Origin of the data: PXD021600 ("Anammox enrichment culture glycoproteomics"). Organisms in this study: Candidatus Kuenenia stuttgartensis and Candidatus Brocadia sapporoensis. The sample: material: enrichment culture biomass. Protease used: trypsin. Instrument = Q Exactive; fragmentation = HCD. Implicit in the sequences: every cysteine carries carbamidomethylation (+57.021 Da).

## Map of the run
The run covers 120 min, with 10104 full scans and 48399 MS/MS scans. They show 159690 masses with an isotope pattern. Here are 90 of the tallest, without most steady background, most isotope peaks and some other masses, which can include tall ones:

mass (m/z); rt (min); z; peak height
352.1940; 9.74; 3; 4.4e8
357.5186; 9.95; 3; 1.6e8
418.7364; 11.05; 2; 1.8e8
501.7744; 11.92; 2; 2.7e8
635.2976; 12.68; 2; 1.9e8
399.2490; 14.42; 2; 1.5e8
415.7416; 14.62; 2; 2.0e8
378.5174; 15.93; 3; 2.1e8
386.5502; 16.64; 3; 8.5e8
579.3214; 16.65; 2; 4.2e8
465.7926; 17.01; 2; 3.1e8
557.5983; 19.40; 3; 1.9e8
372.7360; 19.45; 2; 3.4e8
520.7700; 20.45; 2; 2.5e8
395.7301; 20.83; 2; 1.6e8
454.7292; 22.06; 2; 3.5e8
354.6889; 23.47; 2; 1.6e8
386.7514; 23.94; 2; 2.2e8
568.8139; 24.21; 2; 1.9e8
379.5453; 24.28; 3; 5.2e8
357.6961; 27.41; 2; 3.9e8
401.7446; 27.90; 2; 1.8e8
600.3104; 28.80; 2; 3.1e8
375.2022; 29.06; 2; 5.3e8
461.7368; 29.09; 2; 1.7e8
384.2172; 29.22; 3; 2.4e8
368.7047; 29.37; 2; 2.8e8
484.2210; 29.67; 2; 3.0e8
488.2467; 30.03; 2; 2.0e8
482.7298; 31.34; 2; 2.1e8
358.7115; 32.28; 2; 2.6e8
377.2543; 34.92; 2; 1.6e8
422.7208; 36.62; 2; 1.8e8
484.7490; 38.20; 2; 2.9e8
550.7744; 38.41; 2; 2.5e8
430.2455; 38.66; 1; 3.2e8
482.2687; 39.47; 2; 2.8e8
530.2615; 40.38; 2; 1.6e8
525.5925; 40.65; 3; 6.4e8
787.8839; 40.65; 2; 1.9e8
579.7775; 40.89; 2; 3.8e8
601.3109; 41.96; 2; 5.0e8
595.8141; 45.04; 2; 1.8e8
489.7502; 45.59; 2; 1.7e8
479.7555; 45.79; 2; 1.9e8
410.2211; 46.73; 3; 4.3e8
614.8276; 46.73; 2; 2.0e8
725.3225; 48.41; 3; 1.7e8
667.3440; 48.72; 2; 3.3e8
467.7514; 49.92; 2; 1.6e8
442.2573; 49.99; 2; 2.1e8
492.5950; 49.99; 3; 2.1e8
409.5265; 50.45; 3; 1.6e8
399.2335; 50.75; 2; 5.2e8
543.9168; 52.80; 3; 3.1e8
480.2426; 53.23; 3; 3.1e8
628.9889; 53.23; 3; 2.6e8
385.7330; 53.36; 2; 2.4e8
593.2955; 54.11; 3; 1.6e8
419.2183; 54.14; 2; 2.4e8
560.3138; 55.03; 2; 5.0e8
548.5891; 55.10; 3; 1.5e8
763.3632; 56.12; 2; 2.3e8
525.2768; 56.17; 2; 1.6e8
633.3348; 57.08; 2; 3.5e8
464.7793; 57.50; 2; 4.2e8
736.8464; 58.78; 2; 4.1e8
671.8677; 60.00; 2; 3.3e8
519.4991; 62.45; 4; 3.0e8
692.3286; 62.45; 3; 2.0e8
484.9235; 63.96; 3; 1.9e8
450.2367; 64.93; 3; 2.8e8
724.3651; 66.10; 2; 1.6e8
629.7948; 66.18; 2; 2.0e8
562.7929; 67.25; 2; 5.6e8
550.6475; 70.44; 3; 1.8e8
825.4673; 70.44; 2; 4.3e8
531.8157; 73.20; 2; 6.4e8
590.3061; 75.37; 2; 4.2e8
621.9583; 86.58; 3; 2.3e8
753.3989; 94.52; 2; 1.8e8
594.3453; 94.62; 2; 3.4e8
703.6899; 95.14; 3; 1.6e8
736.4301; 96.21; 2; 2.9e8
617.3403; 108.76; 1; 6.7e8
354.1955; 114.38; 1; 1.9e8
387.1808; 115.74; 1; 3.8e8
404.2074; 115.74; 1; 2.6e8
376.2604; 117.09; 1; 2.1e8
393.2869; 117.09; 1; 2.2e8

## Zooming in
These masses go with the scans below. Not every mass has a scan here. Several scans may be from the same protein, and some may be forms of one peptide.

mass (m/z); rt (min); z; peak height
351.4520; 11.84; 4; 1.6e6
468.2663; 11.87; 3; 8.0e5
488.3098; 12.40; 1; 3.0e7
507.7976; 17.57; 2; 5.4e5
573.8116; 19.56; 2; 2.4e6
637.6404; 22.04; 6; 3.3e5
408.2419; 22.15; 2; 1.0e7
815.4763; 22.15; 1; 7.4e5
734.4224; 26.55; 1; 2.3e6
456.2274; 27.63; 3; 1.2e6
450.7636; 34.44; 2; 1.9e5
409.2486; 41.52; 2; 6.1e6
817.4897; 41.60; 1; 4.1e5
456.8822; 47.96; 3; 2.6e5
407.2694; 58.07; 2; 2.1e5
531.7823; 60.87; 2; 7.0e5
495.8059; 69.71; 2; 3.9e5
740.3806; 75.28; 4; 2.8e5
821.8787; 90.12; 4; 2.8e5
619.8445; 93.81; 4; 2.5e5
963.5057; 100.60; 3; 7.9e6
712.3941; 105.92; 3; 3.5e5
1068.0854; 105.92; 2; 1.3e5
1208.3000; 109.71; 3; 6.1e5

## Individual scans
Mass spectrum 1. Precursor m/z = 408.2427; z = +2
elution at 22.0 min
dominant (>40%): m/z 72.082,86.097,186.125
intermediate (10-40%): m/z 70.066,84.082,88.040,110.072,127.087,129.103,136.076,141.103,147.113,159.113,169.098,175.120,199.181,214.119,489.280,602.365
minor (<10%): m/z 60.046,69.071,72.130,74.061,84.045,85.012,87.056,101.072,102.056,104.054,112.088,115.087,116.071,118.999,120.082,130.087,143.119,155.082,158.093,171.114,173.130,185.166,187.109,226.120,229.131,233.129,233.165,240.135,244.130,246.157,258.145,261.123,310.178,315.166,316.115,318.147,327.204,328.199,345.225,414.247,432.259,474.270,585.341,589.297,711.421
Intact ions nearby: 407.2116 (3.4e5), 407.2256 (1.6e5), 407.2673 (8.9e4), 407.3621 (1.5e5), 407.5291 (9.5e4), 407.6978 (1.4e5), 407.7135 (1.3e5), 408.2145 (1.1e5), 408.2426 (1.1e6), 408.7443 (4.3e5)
Peptide candidates:
- NVIGSVAR (very strong, 99%)
Protein: PTS EIIA type-2 domain-containing protein (ptsN_3, A0A2C9CFF5, Kuenenia stuttgartiensis)
Annotated peaks:
imm(S): 60.046
imm(V): 72.082
imm(L/I): 86.097
a(1): 87.056
imm(R-NH3): 112.088
int(IG-CO): 143.119
y(1)-NH3: 158.093
int(SV-CO): 159.113
int(SV-H2O): 169.098
int(IG): 171.114
y(1): 175.120
a(2): 186.125
int(SV): 187.109
b(2): 214.119
int(GSV-H2O): 226.120
y(2)-NH3: 229.131
int(IGS-H2O): 240.135
int(GSV): 244.130
y(2): 246.157
int(IGS): 258.145
b(3)-NH3: 310.178
int(GSVA): 315.166
b(3): 327.204
y(3)-NH3: 328.199
y(3): 345.225
y(4)-H2O: 414.247
y(4): 432.259
y(5): 489.280
y(6)-NH3: 585.341
y(6): 602.365

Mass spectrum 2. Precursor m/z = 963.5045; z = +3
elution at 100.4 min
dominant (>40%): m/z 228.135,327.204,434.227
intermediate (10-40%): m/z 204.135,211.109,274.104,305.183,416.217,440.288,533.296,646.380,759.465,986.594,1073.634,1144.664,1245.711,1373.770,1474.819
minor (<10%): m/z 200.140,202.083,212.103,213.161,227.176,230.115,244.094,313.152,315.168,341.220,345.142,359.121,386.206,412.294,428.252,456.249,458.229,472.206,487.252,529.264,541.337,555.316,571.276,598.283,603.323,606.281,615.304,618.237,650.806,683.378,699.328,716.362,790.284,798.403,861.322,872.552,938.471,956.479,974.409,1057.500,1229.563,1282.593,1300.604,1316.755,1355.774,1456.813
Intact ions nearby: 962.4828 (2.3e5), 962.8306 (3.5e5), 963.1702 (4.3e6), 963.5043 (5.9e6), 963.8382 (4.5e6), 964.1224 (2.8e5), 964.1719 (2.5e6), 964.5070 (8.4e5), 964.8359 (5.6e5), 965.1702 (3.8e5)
Peptide candidates: unknown
Part of the spectrum fits: VQVIDQDSATGDALTGATASNIILVETGK [z=3] - y(2) 204.135, b(2) 228.135, y(3) 305.183, b(3) 327.204, y(4) 434.227, b(4) 440.288, y(5) 533.296, b(5) 555.316, y(6) 646.380, y(7) 759.465, b(7) 798.403, y(9) 986.594, y(11) 1144.664, b(12) 1229.563, y(12) 1245.711, b(13) 1300.604, y(14) 1373.770, y(15) 1474.819

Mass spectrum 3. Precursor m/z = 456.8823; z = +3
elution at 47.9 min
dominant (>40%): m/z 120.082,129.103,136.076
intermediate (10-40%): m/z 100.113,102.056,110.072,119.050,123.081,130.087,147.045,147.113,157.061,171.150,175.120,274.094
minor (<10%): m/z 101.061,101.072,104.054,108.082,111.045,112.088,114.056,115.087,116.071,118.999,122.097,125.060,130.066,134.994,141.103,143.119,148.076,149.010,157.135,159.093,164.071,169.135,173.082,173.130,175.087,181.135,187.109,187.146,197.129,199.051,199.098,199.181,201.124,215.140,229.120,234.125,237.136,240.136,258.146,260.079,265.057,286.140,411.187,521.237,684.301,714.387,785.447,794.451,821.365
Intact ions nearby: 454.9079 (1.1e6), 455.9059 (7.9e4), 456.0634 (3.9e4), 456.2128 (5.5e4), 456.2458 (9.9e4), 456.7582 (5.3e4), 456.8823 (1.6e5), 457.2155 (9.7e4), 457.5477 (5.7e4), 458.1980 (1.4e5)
Peptide candidates:
- YGDIVHYMNEK (strong, 85%)
Protein: Restriction endonuclease domain-containing protein (kustc0653, Q1PVY7, Kuenenia stuttgartiensis)
Annotated peaks:
imm(E): 102.056
imm(M): 104.054
imm(H): 110.072
y(1)-H2O: 129.103
y(2)-NH3^2+: 130.066
y(1)-NH3: 130.087
imm(Y): 136.076
y(1): 147.113
y(2)-H2O: 258.146
int(GDI): 286.140
y(6)^2+: 411.187
y(4): 521.237
y(5): 684.301
y(6): 821.365

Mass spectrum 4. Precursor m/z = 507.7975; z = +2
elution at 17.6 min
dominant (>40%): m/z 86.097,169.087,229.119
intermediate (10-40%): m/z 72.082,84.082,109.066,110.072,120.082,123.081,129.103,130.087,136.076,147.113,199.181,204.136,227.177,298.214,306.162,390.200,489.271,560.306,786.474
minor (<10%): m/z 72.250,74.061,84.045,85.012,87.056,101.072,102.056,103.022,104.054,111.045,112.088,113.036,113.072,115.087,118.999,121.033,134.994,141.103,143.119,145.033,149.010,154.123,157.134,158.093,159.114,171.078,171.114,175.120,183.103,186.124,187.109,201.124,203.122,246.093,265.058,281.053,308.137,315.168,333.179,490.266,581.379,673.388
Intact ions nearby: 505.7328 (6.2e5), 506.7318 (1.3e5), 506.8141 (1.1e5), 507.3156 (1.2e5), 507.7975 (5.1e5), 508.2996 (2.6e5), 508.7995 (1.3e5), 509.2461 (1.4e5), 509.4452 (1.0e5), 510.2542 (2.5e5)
Peptide candidates: none found

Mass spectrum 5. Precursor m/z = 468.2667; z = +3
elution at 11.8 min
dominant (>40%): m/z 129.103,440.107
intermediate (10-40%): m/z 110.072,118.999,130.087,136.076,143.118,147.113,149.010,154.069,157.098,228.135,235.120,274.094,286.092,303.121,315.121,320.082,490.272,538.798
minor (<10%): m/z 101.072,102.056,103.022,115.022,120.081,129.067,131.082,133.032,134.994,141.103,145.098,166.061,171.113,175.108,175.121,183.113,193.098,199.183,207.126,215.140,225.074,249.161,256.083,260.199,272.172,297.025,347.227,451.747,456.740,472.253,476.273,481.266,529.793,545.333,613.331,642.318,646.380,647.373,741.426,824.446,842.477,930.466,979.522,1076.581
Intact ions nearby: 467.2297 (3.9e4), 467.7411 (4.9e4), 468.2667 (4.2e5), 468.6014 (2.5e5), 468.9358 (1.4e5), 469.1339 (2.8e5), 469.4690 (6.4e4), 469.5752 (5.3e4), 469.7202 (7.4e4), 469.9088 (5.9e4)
Peptide candidates:
- GVAVPHTKHESIK (very strong, 99%)
Protein: PTS EIIA type-2 domain-containing protein (ptsN_3, A0A2C9CFF5, Kuenenia stuttgartiensis)
Annotated peaks:
imm(E): 102.056
imm(H): 110.072
a(2): 129.103
y(1)-NH3: 130.087
int(VA-CO): 143.118
y(1): 147.113
b(2): 157.098
int(VA): 171.113
int(PH-CO): 207.126
b(3): 228.135
int(PH): 235.120
y(2): 260.199
y(3): 347.227
y(4): 476.273
y(8)-H2O^2+: 481.266
y(8)^2+: 490.272
y(9)-H2O^2+: 529.793
y(9)^2+: 538.798
y(5): 613.331
y(6): 741.426
y(7): 842.477
y(9): 1076.581

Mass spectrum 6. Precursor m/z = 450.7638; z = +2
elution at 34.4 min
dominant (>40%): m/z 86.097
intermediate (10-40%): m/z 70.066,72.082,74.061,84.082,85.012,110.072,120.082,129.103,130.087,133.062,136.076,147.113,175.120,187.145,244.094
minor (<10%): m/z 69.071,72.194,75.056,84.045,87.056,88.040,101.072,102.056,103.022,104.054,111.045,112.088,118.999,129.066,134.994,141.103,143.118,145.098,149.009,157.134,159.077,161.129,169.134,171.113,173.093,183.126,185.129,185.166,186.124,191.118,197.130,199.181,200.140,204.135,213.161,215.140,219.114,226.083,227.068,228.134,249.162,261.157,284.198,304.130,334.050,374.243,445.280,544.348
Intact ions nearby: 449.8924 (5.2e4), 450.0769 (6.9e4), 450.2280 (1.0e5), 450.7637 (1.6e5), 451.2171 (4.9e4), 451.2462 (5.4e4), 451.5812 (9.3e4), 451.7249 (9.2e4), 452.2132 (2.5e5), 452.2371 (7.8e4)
Peptide candidates:
- DQIVALGGK (very strong, 99%)
Protein: Pyruvate kinase C-terminal domain-containing protein (KsCSTR_00750, Q1PV72, Kuenenia stuttgartiensis)
Annotated peaks:
imm(V): 72.082
imm(Q-NH3): 84.045
imm(K-NH3): 84.082
imm(L/I): 86.097
a(1): 88.040
imm(Q): 101.072
y(1)-H2O: 129.103
y(1)-NH3: 130.087
y(1): 147.113
y(2)-H2O: 186.124
y(2): 204.135
b(2)-H2O: 226.083
b(2)-NH3: 227.068
int(LGG): 228.134
b(2): 244.094
y(3): 261.157
int(IVA): 284.198
y(4): 374.243
y(5): 445.280
y(6): 544.348

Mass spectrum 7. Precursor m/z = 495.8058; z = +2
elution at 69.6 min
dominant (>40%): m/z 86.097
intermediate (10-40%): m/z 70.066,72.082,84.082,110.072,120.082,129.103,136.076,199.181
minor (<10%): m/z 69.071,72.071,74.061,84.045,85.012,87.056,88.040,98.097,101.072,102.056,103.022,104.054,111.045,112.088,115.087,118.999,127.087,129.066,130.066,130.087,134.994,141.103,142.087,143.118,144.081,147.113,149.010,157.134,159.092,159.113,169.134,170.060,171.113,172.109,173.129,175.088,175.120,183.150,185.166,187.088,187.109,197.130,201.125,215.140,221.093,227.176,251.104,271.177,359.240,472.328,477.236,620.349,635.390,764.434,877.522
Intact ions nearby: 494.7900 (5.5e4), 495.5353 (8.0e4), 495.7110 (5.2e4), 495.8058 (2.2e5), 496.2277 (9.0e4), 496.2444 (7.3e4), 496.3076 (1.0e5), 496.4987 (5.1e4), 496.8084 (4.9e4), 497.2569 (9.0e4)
Peptide candidates:
- IIEYLALR (strong, 90%)
Protein: 2-isopropylmalate synthase (BIY37_03160, A0A1V6M261, Candidatus Brocadia)
Annotated peaks:
imm(E-H2O): 84.045
imm(L/I): 86.097
imm(E): 102.056
imm(R-NH3): 112.088
imm(Y): 136.076
y(1): 175.120
a(2): 199.181
b(2): 227.176
y(2)-NH3: 271.177
y(3): 359.240
y(4): 472.328
int(EYLA): 477.236
y(5): 635.390
y(6): 764.434
y(7): 877.522

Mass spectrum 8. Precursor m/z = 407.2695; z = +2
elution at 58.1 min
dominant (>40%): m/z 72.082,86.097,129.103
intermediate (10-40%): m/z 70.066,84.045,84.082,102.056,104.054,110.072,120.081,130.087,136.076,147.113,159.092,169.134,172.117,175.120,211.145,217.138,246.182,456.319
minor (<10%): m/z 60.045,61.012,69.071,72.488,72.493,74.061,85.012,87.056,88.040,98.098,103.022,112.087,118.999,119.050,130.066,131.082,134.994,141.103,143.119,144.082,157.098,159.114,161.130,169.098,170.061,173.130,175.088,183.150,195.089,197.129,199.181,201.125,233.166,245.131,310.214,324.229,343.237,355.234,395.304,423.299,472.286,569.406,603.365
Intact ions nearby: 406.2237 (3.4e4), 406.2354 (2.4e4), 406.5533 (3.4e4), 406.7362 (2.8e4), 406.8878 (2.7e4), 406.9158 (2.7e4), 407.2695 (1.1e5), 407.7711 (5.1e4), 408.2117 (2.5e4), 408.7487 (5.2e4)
Peptide candidates:
- MILPLVK (weak, 45%)
Protein: NADH-quinone oxidoreductase subunit I (NuoI, Q1PWH7, Kuenenia stuttgartiensis), if the peptide is right
Annotated peaks:
imm(P): 70.066
imm(V): 72.082
imm(K-NH3): 84.082
imm(L/I): 86.097
imm(M): 104.054
y(1)-H2O: 129.103
y(1)-NH3: 130.087
y(1): 147.113
int(LP-CO): 183.150
int(LP): 211.145
a(2): 217.138
b(2): 245.131
y(2): 246.182
int(PLV): 310.214
int(ILP): 324.229
int(LPLV): 423.299
y(4): 456.319
y(5): 569.406

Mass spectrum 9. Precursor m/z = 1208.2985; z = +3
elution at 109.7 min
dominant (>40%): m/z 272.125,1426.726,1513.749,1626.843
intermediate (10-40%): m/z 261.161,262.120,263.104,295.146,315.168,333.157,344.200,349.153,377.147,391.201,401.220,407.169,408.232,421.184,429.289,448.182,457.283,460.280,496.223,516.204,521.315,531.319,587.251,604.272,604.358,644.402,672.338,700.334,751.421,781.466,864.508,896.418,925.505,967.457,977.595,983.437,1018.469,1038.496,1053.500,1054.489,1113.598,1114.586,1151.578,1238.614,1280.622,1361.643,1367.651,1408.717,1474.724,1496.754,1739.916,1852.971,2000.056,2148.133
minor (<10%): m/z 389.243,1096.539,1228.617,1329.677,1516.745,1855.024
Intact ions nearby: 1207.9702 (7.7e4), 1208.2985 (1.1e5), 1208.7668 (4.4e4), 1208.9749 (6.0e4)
Peptide candidates:
- GVDFNALDGEPVFLFFLLLSPTDSTGSHLAALEK at M+2 (very strong, 99%)
Protein: PTS EIIA type-2 domain-containing protein (ptsN_3, A0A2C9CFF5, Kuenenia stuttgartiensis)
Annotated peaks:
int(FL): 261.161
int(FN): 262.120
int(DF): 263.104
b(3): 272.125
int(FF): 295.146
int(FNA): 333.157
int(PVF): 344.200
int(DFN): 377.147
y(3): 389.243
int(FLF): 408.232
int(DFNA): 448.182
int(PVFL): 457.283
y(4): 460.280
b(5)-NH3: 516.204
int(LFFL): 521.315
y(5): 531.319
b(6)-NH3: 587.251
b(6): 604.272
y(6): 644.402
b(7)-NH3: 700.334
int(PVFLFF): 751.421
y(7): 781.466
y(9): 925.505
y(11): 1113.598
y(12): 1228.617
y(13): 1329.677
b(13): 1361.643
y(14)-H2O: 1408.717
y(14): 1426.726
b(14): 1474.724
y(15): 1513.749
y(16): 1626.843
y(17): 1739.916
y(18): 1852.971
y(19): 2000.056

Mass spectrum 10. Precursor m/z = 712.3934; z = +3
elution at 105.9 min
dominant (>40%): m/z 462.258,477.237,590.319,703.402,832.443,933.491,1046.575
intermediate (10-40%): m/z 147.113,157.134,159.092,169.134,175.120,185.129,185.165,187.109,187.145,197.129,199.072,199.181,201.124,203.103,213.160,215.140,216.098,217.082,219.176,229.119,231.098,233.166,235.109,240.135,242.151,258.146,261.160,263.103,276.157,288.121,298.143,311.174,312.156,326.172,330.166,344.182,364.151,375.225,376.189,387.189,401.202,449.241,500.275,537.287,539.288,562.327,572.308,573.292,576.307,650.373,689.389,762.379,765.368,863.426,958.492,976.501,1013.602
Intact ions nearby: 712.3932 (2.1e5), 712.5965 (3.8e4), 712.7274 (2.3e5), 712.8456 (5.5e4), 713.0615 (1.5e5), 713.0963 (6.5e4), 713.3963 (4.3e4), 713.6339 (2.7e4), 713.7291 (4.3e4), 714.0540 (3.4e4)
Peptide candidates:
- LTDFIVSEAIITEIQSVEK (very strong, 99%)
Protein: PTS EIIA type-2 domain-containing protein (ptsN_3, A0A2C9CFF5, Kuenenia stuttgartiensis)
Annotated peaks:
y(1): 147.113
int(AI-CO): 157.134
int(AI): 185.129
int(IV-CO): 185.165
int(VS): 187.109
a(2): 187.145
b(2)-H2O: 197.129
int(TD-H2O): 199.072
int(VE-CO): 201.124
int(TE-CO): 203.103
int(IV): 213.160
b(2): 215.140
int(QS): 216.098
int(TD): 217.082
int(VE): 229.119
int(TE): 231.098
int(FI-CO): 233.166
int(DF-CO): 235.109
int(IQ): 242.151
y(2)-H2O: 258.146
int(FI): 261.160
int(DF): 263.103
y(2): 276.157
int(SEA): 288.121
b(3)-H2O: 312.156
int(ITE-H2O): 326.172
b(3): 330.166
int(ITE): 344.182
int(TDF): 364.151
y(3): 375.225
int(DFI): 376.189
int(VSEA): 387.189
int(SEAI): 401.202
a(4): 449.241
y(4): 462.258
b(4): 477.237
a(5): 562.327
b(5)-H2O: 572.308
y(5)-NH3: 573.292
b(5): 590.319
b(6): 689.389
y(6): 703.402
y(7): 832.443
y(8): 933.491
b(9)-H2O: 958.492
b(9): 976.501
y(9): 1046.575

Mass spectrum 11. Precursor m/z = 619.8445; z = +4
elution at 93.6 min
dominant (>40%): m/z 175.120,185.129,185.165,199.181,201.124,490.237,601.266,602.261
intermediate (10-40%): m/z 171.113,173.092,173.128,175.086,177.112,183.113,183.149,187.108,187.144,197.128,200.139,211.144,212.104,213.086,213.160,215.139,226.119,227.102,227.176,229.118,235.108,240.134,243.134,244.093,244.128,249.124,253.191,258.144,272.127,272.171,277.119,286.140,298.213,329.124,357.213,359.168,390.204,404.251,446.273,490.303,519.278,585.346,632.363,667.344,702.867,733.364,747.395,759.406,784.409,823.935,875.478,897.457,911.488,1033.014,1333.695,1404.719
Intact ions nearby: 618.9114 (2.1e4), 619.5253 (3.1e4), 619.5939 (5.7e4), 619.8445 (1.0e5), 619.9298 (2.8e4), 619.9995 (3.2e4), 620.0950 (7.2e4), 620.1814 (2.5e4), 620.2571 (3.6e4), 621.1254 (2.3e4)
Peptide candidates:
- AILLGDVFELATDKNSGVLDKEK at M+1 (very strong, 99%)
Protein: NADH-quinone oxidoreductase subunit I (NuoI, Q1PWH7, Kuenenia stuttgartiensis)
Annotated peaks:
b(2): 185.129
int(SGV-H2O): 226.119
int(SGV): 244.128
y(2)-H2O: 258.144
int(LGD): 286.140
b(3): 298.213
y(6)-H2O^2+: 357.213
int(FEL): 390.204
y(3): 404.251
y(4): 519.278
y(5): 632.363
y(12)^2+: 667.344
y(13)^2+: 702.867
y(14)^2+: 759.406
y(15)^2+: 823.935
y(8): 875.478
y(16)^2+: 897.457
y(19)^2+: 1033.014
y(12): 1333.695
y(13): 1404.719

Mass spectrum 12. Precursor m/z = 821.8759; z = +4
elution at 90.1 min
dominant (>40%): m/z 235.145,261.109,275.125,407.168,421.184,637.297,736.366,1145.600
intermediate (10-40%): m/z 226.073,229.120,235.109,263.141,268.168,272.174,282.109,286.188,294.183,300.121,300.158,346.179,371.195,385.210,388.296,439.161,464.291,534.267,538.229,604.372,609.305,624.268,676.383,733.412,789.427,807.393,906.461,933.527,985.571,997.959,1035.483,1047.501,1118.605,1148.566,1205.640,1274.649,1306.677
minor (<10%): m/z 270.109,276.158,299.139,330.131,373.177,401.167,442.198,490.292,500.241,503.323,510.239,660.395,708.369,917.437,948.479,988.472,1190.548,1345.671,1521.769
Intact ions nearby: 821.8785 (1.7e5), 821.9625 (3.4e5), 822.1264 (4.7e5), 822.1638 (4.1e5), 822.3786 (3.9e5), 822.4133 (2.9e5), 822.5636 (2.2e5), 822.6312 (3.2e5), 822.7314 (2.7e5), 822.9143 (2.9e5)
Peptide candidates: no confident match

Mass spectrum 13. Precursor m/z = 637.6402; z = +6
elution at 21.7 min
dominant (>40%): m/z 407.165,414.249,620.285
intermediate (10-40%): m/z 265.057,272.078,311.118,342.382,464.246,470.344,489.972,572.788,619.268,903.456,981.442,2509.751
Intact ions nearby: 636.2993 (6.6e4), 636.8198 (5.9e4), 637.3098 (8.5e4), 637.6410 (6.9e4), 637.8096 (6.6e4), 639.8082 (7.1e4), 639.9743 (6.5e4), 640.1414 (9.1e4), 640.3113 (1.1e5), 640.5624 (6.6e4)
Peptide candidates: unidentified

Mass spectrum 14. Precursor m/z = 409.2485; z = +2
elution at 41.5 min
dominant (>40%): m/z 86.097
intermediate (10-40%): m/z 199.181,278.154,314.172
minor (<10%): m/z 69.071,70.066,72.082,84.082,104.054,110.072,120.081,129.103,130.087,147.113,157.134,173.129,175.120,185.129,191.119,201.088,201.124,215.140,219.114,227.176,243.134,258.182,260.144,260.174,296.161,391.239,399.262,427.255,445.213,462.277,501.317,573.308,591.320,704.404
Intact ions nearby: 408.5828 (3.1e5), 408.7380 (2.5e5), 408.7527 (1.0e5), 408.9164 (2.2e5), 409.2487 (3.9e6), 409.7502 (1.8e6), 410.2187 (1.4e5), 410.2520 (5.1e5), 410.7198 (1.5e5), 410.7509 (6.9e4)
Peptide candidates:
- IIEALMK (very strong, 99%)
Protein: PTS EIIA type-2 domain-containing protein (ptsN_3, A0A2C9CFF5, Kuenenia stuttgartiensis)
Annotated peaks:
imm(K-NH3): 84.082
imm(L/I): 86.097
imm(M): 104.054
y(1)-H2O: 129.103
y(1)-NH3: 130.087
y(1): 147.113
int(AL-CO): 157.134
int(AL): 185.129
a(2): 199.181
int(EA): 201.088
int(IE-CO): 215.140
b(2): 227.176
int(IE): 243.134
y(2)-H2O: 260.144
y(2): 278.154
y(5)^2+: 296.161
int(IEA): 314.172
y(3): 391.239
a(4): 399.262
b(4): 427.255
int(EALM): 445.213
y(4): 462.277
y(5)-H2O: 573.308
y(5): 591.320
y(6): 704.404

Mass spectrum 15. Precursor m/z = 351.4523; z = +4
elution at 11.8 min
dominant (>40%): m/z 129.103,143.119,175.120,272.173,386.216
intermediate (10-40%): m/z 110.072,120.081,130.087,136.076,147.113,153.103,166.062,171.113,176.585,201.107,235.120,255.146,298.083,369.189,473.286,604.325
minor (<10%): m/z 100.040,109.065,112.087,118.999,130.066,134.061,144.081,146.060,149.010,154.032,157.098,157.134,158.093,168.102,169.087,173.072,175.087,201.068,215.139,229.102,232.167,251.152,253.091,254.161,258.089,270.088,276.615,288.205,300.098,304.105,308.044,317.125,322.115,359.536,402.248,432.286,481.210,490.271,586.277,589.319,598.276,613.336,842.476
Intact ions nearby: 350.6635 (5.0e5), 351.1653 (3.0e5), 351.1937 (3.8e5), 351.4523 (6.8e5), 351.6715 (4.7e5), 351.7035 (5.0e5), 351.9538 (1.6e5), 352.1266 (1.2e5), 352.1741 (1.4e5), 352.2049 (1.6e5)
Same neutral mass as scan 5, in a different charge state and at about the same time. Shared peaks include scan 5's b(2), y(1), y(5), y(7) and y(8)^2+.
Peptide candidates:
- GVAVPHTKHESIK (very strong, 99%)
Protein: PTS EIIA type-2 domain-containing protein (ptsN_3, A0A2C9CFF5, Kuenenia stuttgartiensis)
Annotated peaks:
imm(H): 110.072
a(2): 129.103
y(1)-NH3: 130.087
y(1): 147.113
b(2): 157.098
y(9)^3+: 359.536
y(8)^2+: 490.271
y(5): 613.336
y(7): 842.476

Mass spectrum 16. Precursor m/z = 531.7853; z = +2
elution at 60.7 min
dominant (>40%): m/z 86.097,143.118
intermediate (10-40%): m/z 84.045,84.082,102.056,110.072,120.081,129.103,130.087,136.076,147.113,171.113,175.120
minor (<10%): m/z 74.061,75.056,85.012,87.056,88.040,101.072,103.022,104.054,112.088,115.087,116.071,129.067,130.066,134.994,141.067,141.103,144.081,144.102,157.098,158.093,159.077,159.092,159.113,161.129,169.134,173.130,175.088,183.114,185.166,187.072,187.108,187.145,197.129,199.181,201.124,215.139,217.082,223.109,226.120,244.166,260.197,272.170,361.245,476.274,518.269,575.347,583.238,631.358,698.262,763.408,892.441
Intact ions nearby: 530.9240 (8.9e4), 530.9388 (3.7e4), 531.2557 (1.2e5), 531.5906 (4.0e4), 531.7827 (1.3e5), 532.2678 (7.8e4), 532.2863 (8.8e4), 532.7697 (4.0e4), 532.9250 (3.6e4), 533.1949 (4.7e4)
Peptide candidates:
- GIEGMVDTLK (strong, 90%)
Protein: PTS EIIA type-2 domain-containing protein (ptsN_3, A0A2C9CFF5, Kuenenia stuttgartiensis)
Annotated peaks:
imm(T): 74.061
imm(E-H2O): 84.045
imm(K-NH3): 84.082
imm(L/I): 86.097
imm(D): 88.040
imm(E): 102.056
imm(M): 104.054
y(1)-H2O: 129.103
y(1)-NH3: 130.087
a(2): 143.118
y(1): 147.113
b(2): 171.113
y(2): 260.197
y(3): 361.245
y(4): 476.274
y(5): 575.347
y(7): 763.408
y(8): 892.441

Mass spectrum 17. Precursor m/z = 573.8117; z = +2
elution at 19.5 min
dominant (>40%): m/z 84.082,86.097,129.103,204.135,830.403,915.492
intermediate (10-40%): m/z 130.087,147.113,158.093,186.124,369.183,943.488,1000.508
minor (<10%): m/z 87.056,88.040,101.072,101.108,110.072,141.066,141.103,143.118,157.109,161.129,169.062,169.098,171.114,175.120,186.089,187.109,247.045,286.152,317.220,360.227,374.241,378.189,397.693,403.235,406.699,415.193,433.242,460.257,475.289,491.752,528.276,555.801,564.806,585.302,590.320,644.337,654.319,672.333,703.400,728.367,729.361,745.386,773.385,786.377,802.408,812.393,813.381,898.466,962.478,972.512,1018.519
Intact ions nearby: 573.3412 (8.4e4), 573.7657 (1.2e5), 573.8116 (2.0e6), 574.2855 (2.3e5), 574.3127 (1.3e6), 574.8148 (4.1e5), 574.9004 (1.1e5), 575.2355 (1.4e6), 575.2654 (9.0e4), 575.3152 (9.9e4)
Peptide candidates:
- REELGSTGIGK (very strong, 99%)
Protein: PTS EIIA type-2 domain-containing protein (ptsN_3, A0A2C9CFF5, Kuenenia stuttgartiensis)
Annotated peaks:
imm(K-NH3): 84.082
imm(L/I): 86.097
imm(K): 101.108
y(1)-H2O: 129.103
y(1)-NH3: 130.087
int(LG-CO): 143.118
y(1): 147.113
int(LG): 171.114
y(2)-H2O: 186.124
y(2)-NH3: 187.109
y(2): 204.135
b(2): 286.152
y(3): 317.220
y(4): 374.241
b(7)-H2O^2+: 378.189
b(8)-H2O^2+: 406.699
b(3): 415.193
y(5): 475.289
b(10)-H2O^2+: 491.752
b(4): 528.276
precursor-H2O^2+: 564.806
b(5): 585.302
a(6): 644.337
b(6)-H2O: 654.319
b(6): 672.333
a(7): 745.386
b(7): 773.385
a(8): 802.408
b(8)-H2O: 812.393
b(8)-NH3: 813.381
b(8): 830.403
a(9): 915.492
b(9): 943.488
y(10)-H2O: 972.512
b(10): 1000.508

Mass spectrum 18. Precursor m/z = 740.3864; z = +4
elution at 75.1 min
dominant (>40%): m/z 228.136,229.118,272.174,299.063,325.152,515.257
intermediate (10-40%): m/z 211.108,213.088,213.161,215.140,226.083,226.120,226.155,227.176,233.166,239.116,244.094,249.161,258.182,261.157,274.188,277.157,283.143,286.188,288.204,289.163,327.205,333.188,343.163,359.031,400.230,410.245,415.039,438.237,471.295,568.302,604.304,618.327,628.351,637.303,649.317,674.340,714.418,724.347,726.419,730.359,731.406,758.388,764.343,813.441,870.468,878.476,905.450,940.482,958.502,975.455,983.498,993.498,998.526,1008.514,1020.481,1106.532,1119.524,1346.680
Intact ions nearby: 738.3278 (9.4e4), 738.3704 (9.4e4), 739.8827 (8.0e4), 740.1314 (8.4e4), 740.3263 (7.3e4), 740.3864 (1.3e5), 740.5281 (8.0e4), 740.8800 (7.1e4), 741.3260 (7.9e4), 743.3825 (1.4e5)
Peptide candidates:
- EVNLVVVTHSAGFQEPNHQELLPENR at M+2 (strong, 85%)
Protein: Pyruvate kinase C-terminal domain-containing protein (KsCSTR_00750, Q1PV72, Kuenenia stuttgartiensis)
Annotated peaks:
b(2)-H2O: 211.108
b(2): 229.118
y(2): 289.163
b(3)-H2O: 325.152
int(VNL): 327.205
b(3): 343.163
b(4)-H2O: 438.237
y(4): 515.257
y(9)^2+: 568.302
y(7): 870.468
y(8): 998.526
y(11): 1346.680

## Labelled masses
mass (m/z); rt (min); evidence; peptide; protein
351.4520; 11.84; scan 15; GVAVPHTKHESIK; PTS EIIA type-2 domain-containing protein (A0A2C9CFF5)
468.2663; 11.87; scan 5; GVAVPHTKHESIK; PTS EIIA type-2 domain-containing protein (A0A2C9CFF5)
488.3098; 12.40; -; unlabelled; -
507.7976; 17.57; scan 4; unlabelled; -
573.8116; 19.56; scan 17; REELGSTGIGK; PTS EIIA type-2 domain-containing protein (A0A2C9CFF5)
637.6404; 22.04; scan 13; unlabelled; -
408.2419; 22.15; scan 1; NVIGSVAR; PTS EIIA type-2 domain-containing protein (A0A2C9CFF5)
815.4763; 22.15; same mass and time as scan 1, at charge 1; NVIGSVAR; PTS EIIA type-2 domain-containing protein (A0A2C9CFF5)
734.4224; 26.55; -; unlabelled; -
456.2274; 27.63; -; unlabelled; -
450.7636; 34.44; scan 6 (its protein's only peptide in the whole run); DQIVALGGK; Pyruvate kinase C-terminal domain-containing protein (Q1PV72) (rests on one peptide)
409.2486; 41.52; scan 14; IIEALMK; PTS EIIA type-2 domain-containing protein (A0A2C9CFF5)
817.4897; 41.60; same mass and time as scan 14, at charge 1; IIEALMK; PTS EIIA type-2 domain-containing protein (A0A2C9CFF5)
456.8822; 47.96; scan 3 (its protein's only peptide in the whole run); YGDIVHYMNEK; Restriction endonuclease domain-containing protein (Q1PVY7) (rests on one peptide)
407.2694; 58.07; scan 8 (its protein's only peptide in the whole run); MILPLVK (only a guess); NuoI, if the peptide is right (rests on one peptide)
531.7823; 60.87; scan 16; GIEGMVDTLK; PTS EIIA type-2 domain-containing protein (A0A2C9CFF5)
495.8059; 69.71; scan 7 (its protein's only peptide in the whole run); IIEYLALR; 2-isopropylmalate synthase (A0A1V6M261) (rests on one peptide)
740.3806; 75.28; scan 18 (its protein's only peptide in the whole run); EVNLVVVTHSAGFQEPNHQELLPENR at M+2; Pyruvate kinase C-terminal domain-containing protein (Q1PV72) (rests on one peptide)
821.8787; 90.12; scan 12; unlabelled; -
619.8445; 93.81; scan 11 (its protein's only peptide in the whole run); AILLGDVFELATDKNSGVLDKEK at M+1; NuoI (rests on one peptide)
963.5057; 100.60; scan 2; unlabelled; -
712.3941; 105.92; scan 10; LTDFIVSEAIITEIQSVEK; PTS EIIA type-2 domain-containing protein (A0A2C9CFF5)
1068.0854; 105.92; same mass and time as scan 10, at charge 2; LTDFIVSEAIITEIQSVEK; PTS EIIA type-2 domain-containing protein (A0A2C9CFF5)
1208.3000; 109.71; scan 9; GVDFNALDGEPVFLFFLLLSPTDSTGSHLAALEK at M+2; PTS EIIA type-2 domain-containing protein (A0A2C9CFF5)

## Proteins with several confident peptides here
- Scans 1, 5, 9, 10, 14, 15, 16 and 17: 7 peptides of PTS EIIA type-2 domain-containing protein (ptsN_3, A0A2C9CFF5, Kuenenia stuttgartiensis). These scans cover residues 3-21, 46-84, 88-121 and 140-149 of its 156 residues.
- Scans 6 and 18: 2 peptides of Pyruvate kinase C-terminal domain-containing protein (KsCSTR_00750, Q1PV72, Kuenenia stuttgartiensis). These scans cover residues 56-90 of its 189 residues.